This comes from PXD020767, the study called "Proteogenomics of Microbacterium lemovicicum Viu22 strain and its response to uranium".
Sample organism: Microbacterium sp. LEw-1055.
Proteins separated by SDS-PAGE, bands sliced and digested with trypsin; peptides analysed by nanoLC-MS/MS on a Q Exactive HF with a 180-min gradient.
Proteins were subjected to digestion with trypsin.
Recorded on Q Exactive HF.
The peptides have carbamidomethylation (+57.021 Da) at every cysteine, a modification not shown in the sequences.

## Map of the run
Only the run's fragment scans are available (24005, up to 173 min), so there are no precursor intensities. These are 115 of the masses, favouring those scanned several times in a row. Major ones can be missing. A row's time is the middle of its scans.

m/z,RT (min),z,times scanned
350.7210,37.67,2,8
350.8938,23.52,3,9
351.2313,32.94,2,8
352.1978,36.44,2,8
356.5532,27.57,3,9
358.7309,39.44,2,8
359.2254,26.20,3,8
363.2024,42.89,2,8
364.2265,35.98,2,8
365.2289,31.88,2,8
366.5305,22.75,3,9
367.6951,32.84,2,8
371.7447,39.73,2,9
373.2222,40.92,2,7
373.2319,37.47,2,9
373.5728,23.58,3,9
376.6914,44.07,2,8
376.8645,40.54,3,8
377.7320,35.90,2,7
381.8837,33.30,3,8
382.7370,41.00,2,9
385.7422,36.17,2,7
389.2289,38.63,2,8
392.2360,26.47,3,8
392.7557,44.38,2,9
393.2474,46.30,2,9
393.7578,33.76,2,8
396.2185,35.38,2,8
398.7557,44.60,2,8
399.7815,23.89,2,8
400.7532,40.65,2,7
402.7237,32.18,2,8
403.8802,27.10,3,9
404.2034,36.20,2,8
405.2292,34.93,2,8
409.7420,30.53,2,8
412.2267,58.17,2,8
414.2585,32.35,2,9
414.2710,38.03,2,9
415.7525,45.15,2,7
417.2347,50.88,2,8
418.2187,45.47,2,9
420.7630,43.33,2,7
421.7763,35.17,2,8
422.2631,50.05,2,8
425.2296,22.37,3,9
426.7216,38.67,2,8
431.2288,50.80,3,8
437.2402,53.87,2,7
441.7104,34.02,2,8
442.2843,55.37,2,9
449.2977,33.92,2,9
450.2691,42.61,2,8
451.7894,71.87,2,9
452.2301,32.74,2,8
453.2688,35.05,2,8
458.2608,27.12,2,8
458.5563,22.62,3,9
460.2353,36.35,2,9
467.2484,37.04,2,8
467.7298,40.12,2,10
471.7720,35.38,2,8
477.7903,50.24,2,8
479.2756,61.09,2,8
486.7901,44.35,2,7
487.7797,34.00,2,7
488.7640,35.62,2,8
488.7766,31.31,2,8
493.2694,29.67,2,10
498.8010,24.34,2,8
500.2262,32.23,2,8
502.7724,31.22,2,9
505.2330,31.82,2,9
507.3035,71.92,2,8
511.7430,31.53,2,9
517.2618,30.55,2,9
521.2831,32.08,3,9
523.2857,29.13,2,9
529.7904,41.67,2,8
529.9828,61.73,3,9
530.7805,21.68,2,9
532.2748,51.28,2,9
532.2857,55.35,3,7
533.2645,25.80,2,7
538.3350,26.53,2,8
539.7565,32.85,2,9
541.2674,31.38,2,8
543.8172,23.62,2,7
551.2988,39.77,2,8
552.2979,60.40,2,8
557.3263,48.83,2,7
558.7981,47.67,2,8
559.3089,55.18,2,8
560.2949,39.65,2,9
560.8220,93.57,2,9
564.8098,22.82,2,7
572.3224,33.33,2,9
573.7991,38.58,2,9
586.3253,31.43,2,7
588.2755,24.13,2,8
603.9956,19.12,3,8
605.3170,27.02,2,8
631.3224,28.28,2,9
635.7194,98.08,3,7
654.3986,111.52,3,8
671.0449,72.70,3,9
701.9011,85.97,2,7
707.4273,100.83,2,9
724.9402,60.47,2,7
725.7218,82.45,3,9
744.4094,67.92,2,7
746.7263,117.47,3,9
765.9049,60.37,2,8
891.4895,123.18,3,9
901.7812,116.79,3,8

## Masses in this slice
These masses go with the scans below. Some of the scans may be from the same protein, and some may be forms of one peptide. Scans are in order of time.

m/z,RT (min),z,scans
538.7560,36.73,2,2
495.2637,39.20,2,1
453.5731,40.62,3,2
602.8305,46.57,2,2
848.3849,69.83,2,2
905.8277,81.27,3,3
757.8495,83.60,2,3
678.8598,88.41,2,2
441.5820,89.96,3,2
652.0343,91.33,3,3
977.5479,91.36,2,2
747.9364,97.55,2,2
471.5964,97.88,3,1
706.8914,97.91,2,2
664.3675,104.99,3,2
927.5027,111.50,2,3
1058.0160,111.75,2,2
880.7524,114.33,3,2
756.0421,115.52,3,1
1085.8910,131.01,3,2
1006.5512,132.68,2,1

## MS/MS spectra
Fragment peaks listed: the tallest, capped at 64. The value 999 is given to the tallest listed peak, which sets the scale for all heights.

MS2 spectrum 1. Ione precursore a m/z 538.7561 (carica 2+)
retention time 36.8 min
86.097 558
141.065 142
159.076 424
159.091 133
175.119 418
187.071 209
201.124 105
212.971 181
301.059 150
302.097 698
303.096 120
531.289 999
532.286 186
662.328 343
Annotated peaks: y1 175.119; y5 531.289; y6 662.328; b2 187.071; b3 302.097; a2 159.076; immonium L/I 86.097
Suggested sequence: GEDLMPSTAR (99%)
Protein: Glutamate--tRNA ligase (gltX, A0A4Y3QLQ6, Microbacterium testaceum)

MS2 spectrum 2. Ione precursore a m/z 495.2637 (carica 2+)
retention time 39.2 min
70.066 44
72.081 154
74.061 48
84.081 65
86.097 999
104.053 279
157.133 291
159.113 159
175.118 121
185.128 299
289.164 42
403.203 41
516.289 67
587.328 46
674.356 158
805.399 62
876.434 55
Annotated peaks: y1 175.118; y3 289.164; y5 516.289; y7 674.356; y8 805.399; y9 876.434; b2 185.128; b4 403.203; b6 587.328; a2 157.133; immonium L/I 86.097; immonium M 104.053
Suggested sequence: IAMSALNGGR (99%)
Protein: a variant or close relative of Acyl-CoA dehydrogenase (MTE01_30130, A0A4Y3QRM9, Microbacterium testaceum)

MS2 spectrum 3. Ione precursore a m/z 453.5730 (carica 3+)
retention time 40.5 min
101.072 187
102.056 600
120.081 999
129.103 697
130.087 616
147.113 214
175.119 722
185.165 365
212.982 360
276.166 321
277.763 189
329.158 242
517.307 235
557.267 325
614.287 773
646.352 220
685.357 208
Annotated peaks: y1 175.119; y2 276.166; y4 517.307; y5 646.352; b3 329.158; b5 557.267; b6 614.287; immonium Q 101.072; immonium E 102.056
Suggested sequence: RGDIDGVEQLTR (99%)
Protein: Endonuclease NucS (nucS, A0A4Y3QP82, Microbacterium testaceum)

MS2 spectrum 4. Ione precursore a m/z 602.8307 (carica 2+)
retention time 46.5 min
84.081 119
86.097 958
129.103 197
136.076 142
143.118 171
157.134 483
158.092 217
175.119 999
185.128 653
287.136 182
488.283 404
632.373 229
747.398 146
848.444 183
Annotated peaks: y1 175.119; y6 632.373; y7 747.398; y8 848.444; b2 185.128; y1-NH3 158.092; a2 157.134; immonium L/I 86.097
Suggested sequence: ALATTDVTLSGR (90%)

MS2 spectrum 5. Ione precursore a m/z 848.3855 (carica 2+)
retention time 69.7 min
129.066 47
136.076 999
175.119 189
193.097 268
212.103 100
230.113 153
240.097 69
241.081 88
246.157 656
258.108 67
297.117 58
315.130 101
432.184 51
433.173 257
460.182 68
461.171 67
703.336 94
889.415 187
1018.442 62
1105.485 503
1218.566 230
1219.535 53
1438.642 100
Annotated peaks: y1 175.119; y2 246.157; y6 703.336; y7 889.415; y9 1105.485; y10 1218.566; y12 1438.642; b2 258.108; b3 315.130; b2-H2O 240.097; b2-NH3 241.081; b3-H2O 297.117; b4-H2O 460.182; b4-NH3 461.171; a2 230.113; immonium Y 136.076
Suggested sequence: QEGYISEWNVEDAR (99%)

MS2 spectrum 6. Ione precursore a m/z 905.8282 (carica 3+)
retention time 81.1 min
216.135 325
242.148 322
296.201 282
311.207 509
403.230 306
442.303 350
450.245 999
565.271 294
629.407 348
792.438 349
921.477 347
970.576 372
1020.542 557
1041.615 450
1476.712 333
Annotated peaks: y4 450.245; y5 565.271; y7 792.438; y8 921.477; y9 1020.542; b2 216.135; b4 442.303; b3-H2O 311.207; internal-AGL 242.148
Suggested sequence: SKLILTNEVAGLGGAGDVVEVKDGFAR (90%)

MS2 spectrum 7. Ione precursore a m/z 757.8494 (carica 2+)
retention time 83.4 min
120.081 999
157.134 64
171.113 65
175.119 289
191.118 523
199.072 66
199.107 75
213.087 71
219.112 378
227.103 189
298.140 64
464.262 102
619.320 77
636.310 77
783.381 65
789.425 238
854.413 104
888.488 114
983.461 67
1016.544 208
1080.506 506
Annotated peaks: y1 175.119; y4 464.262; y6 636.310; y7 783.381; y8 854.413; y9 983.461; y10 1080.506; b2 219.112; a2 191.118; internal-PE-CO 199.107; internal-DP 213.087; internal-PE 227.103; internal-PEA 298.140; immonium F 120.081
Suggested sequence: FATDPEAFGDAFAR (99%)

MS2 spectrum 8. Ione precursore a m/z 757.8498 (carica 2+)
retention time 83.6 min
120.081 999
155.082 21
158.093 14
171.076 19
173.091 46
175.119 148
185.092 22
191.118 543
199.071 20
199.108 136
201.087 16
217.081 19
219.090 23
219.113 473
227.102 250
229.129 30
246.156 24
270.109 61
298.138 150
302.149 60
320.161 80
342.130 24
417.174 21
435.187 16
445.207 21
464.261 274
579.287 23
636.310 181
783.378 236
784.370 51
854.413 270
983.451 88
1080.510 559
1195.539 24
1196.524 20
The same precursor as scan 7 and at about the same time. The peaks in common include that scan's b2, y1, y4, y6, y7, y8, y9 and y10.
Annotated peaks: y1 175.119; y2 246.156; y4 464.261; y5 579.287; y6 636.310; y7 783.378; y8 854.413; y9 983.451; y10 1080.510; y11 1195.539; b2 219.113; b3 320.161; b4 435.187; y1-NH3 158.093; y2-NH3 229.129; b3-H2O 302.149; b4-H2O 417.174; a2 191.118; internal-AT-H2O 155.082; internal-AT 173.091; internal-TD-H2O 199.071; internal-PE-CO 199.108; internal-EA 201.087; internal-TD 217.081; internal-PE 227.102; internal-PEA 298.138; internal-DPE 342.130; internal-PEAF 445.207; immonium F 120.081
Suggested sequence: FATDPEAFGDAFAR (99%)

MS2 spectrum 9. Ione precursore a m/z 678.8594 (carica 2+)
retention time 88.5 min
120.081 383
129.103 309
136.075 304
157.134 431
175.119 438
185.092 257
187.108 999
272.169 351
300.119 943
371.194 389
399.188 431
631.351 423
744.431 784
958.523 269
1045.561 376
Annotated peaks: y1 175.119; y6 631.351; y7 744.431; y9 958.523; y10 1045.561; b4 399.188; a2 187.108; a4 371.194; internal-PS 185.092; internal-PSD 300.119
Suggested sequence: DVPSDVLAQLGSR (90%)

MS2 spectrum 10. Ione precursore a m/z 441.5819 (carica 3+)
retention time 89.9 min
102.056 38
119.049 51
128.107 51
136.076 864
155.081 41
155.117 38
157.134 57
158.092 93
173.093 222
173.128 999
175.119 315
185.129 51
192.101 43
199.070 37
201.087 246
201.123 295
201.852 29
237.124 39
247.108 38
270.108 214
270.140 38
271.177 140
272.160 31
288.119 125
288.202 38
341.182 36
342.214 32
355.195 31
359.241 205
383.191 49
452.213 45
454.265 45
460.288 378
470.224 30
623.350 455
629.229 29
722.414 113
Annotated peaks: y1 175.119; y2 288.202; y3 359.241; y4 460.288; y5 623.350; y6 722.414; b2 201.123; b3 272.160; y1-NH3 158.092; y2-NH3 271.177; y3-NH3 342.214; b4-H2O 383.191; b5-H2O 470.224; a2 173.128; internal-TA-H2O 155.081; internal-IA-CO 157.134; internal-TA 173.093; internal-IA 185.129; internal-AE 201.087; internal-AES-H2O 270.108; internal-AES 288.119; immonium E 102.056; immonium Y 136.076
Suggested sequence: SIAESIVYTALR (99%)

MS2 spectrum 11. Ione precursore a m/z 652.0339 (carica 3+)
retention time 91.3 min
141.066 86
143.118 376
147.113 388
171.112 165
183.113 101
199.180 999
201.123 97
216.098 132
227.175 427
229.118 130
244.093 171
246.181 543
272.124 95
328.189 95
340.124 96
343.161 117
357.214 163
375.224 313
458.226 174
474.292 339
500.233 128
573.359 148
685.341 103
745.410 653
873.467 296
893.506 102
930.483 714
Annotated peaks: y1 147.113; y2 246.181; y3 375.224; y4 474.292; y5 573.359; y7 745.410; y9 873.467; y10 930.483; b2 227.175; y3-H2O 357.214; b9-H2O 893.506; a2 199.180; internal-VA-CO 143.118; internal-VA 171.112; internal-EV-CO 201.123; internal-TN 216.098; internal-EV 229.118; internal-NE 244.093; internal-GDV 272.124; internal-VVE 328.189; internal-NEV 343.161; internal-LTNE 458.226
Suggested sequence: LILTNEVAGLGGAGDVVEVK (90%)

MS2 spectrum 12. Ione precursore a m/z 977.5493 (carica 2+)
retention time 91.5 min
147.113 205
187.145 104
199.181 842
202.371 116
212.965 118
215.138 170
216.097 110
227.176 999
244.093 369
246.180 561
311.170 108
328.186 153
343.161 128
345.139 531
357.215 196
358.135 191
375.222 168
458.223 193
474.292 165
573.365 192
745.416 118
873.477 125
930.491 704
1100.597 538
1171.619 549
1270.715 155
Same neutral mass as scan 11, in a different charge state and at about the same time. The peaks in common include that scan's y1, y2, y3, y4, y5, y7, y9 and y10.
Annotated peaks: y1 147.113; y2 246.180; y3 375.222; y4 474.292; y5 573.365; y7 745.416; y9 873.477; y10 930.491; y12 1100.597; y13 1171.619; y14 1270.715; b2 227.176; y3-H2O 357.215; a2 199.181; internal-LT-CO 187.145; internal-LT 215.138; internal-TN 216.097; internal-NE 244.093; internal-VVE 328.186; internal-NEV 343.161; internal-TNE 345.139; internal-LTNE 458.223
Suggested sequence: LILTNEVAGLGGAGDVVEVK (99%)

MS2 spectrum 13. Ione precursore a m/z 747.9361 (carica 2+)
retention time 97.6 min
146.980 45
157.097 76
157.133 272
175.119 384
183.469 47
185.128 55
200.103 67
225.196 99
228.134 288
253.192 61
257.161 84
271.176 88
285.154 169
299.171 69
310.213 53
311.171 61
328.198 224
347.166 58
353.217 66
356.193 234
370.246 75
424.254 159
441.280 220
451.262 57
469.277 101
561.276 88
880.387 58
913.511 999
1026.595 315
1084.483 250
Annotated peaks: y1 175.119; y3 347.166; y9 913.511; y10 1026.595; b2 185.128; b4 299.171; b5 356.193; b6 469.277; b6-H2O 451.262; a2 157.133; a4 271.176; a5 328.198; a6 441.280; internal-VG 157.097; internal-LGG 228.134; internal-LGGG 285.154
Suggested sequence: ALGGGILPLSAVVGDR (90%)

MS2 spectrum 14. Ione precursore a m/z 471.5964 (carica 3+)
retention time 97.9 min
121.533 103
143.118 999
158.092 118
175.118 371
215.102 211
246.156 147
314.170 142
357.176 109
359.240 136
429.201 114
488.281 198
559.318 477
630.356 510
Annotated peaks: y1 175.118; y2 246.156; y3 359.240; y4 488.281; y5 559.318; y6 630.356; y1-NH3 158.092; a2 143.118; internal-VD 215.102; internal-VVD 314.170
Suggested sequence: AVVDVDALAAEIAR (90%)

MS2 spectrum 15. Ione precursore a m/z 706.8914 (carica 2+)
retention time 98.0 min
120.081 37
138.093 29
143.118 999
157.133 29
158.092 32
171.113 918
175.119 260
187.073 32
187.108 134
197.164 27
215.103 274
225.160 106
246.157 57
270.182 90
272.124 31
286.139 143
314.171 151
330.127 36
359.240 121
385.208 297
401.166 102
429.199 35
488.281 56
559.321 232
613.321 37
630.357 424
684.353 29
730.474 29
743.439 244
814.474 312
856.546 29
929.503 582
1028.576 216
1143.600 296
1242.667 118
The same neutral mass as scan 14, in a different charge state and at about the same time. Recurring here: that scan's y1, y2, y3, y4, y5 and y6.
Annotated peaks: y1 175.119; y2 246.157; y3 359.240; y4 488.281; y5 559.321; y6 630.357; y7 743.439; y8 814.474; y9 929.503; y10 1028.576; y11 1143.600; y12 1242.667; b2 171.113; b3 270.182; b4 385.208; y1-NH3 158.092; a2 143.118; internal-DA 187.073; internal-VD-CO 187.108; internal-VD 215.103; internal-AAE 272.124; internal-VDA 286.139; internal-VVD 314.171; internal-DVD 330.127; internal-DVDA 401.166; internal-VDVD 429.199
Suggested sequence: AVVDVDALAAEIAR (99%)

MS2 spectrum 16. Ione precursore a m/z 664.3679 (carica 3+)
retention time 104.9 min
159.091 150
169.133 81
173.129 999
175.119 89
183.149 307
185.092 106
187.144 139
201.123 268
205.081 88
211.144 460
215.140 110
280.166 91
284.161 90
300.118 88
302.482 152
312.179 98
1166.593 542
Annotated peaks: y1 175.119; y2 312.179; y10 1166.593; b2 201.123; b3-H2O 284.161; a2 173.129; internal-PL-CO 183.149; internal-SP 185.092; internal-TL-CO 187.144; internal-PL 211.144; internal-TL 215.140; immonium W 159.091
Suggested sequence: TVTLSPLLPVWNAMGVHR (60%) or other (40%)

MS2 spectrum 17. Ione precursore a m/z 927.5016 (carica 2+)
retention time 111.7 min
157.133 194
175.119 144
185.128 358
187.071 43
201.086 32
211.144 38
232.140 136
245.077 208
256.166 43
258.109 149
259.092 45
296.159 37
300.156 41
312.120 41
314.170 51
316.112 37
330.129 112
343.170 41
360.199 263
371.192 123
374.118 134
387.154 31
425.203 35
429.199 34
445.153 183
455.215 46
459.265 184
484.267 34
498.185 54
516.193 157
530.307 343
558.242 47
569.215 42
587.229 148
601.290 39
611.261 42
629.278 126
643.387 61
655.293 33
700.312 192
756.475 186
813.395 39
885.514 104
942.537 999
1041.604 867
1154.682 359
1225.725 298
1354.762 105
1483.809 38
Annotated peaks: y1 175.119; y2 232.140; y3 360.199; y4 459.265; y5 530.307; y6 643.387; y7 756.475; y8 885.514; y9 942.537; y10 1041.604; y11 1154.682; y12 1225.725; y13 1354.762; y14 1483.809; b2 185.128; b3 256.166; b4 371.192; b6 629.278; b7 700.312; b8 813.395; y3-NH3 343.170; b6-H2O 611.261; a2 157.133; internal-AD 187.071; internal-EA 201.086; internal-DE 245.077; internal-AAD 258.109; internal-EE 259.092; internal-EAI-H2O 296.159; internal-GEL 300.156; internal-EEA-H2O 312.120; internal-EAI 314.170; internal-ADE 316.112; internal-EEA 330.129; internal-DEE 374.118; internal-ADEE 445.153
Suggested sequence: LAADEEAIVGELLAVQGR (99%)

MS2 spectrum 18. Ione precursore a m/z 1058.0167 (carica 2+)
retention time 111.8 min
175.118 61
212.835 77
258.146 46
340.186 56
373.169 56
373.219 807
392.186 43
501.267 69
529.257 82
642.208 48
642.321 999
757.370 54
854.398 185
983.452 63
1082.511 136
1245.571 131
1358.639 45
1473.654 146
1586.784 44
Annotated peaks: y1 175.118; y3 373.219; y6 642.321; y8 854.398; y9 983.452; y10 1082.511; y11 1245.571; y12 1358.639; y14 1586.784; b6 529.257; b8 757.370; a6 501.267; internal-SGL 258.146
Suggested sequence: DGVSGLIDLYVEPDPGDPTR (90%)

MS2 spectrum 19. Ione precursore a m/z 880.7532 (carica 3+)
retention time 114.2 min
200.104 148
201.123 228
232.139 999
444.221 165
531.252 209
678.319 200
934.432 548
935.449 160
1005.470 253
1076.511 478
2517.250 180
Annotated peaks: y2 232.139; y4 444.221; y5 531.252; y6 678.319; y9 934.432; y10 1005.470; y11 1076.511; b2 201.123; internal-AQ 200.104
Suggested sequence: SLETGETFADELTGIAAGAQFSPDGR (90%)

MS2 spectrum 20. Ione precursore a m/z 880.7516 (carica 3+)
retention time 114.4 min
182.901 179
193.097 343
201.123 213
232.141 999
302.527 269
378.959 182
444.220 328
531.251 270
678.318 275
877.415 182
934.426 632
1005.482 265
The same precursor as scan 19 and at about the same time. The peaks in common include that scan's b2, y2, y4, y5, y6, y9 and y10.
Annotated peaks: y2 232.141; y4 444.220; y5 531.251; y6 678.318; y8 877.415; y9 934.426; y10 1005.482; b2 201.123
Suggested sequence: SLETGETFADELTGIAAGAQFSPDGR (90%)

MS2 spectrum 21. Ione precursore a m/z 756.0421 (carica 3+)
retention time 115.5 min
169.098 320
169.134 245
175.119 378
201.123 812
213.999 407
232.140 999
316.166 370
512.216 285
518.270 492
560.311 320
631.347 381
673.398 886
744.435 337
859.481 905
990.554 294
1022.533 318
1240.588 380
Annotated peaks: y1 175.119; y4 518.270; y5 631.347; y6 744.435; y8 1022.533; y10 1240.588; b2 169.098; b3 316.166; internal-PPGEM 512.216
Suggested sequence: APFVPPGEMVSMYDLLQTNR isolated at M+1 (90%)

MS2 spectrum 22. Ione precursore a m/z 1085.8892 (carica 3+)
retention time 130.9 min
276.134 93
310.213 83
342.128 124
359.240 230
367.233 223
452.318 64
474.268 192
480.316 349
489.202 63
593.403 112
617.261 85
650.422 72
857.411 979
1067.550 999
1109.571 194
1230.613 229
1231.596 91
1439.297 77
Annotated peaks: none
Suggested sequence: not identified

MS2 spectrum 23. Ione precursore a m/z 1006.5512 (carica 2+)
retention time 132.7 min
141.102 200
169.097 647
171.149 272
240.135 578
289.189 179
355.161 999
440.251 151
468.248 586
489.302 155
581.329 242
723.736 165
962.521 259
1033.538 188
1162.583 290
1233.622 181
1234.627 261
Annotated peaks: y3 289.189; y5 489.302; y10 962.521; y11 1033.538; y12 1162.583; y13 1233.622; a2 171.149; internal-PAA 240.135; internal-PAAD 355.161; internal-PAADLL 581.329; y13 13C 1234.627
Suggested sequence: VVPAADLLAEASSVAESIAAK (90%)

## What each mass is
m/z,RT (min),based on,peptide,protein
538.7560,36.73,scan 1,GEDLMPSTAR,gltX
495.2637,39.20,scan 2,IAMSALNGGR,a variant or close relative of Acyl-CoA dehydrogenase (A0A4Y3QRM9)
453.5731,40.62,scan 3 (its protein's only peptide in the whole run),RGDIDGVEQLTR,nucS (rests on one peptide)
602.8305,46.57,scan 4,ALATTDVTLSGR,-
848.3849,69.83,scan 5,QEGYISEWNVEDAR,-
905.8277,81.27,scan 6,SKLILTNEVAGLGGAGDVVEVKDGFAR,-
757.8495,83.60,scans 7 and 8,FATDPEAFGDAFAR,-
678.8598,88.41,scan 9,DVPSDVLAQLGSR,-
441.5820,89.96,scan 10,SIAESIVYTALR,-
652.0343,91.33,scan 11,LILTNEVAGLGGAGDVVEVK,-
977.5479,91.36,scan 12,LILTNEVAGLGGAGDVVEVK,-
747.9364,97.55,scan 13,ALGGGILPLSAVVGDR,-
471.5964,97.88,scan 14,AVVDVDALAAEIAR,-
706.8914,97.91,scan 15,AVVDVDALAAEIAR,-
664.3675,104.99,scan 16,TVTLSPLLPVWNAMGVHR (uncertain),-
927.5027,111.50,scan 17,LAADEEAIVGELLAVQGR,-
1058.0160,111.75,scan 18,DGVSGLIDLYVEPDPGDPTR,-
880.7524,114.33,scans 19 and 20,SLETGETFADELTGIAAGAQFSPDGR,-
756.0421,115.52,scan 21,APFVPPGEMVSMYDLLQTNR isolated at M+1,-
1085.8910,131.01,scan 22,unassigned,-
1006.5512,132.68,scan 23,VVPAADLLAEASSVAESIAAK,-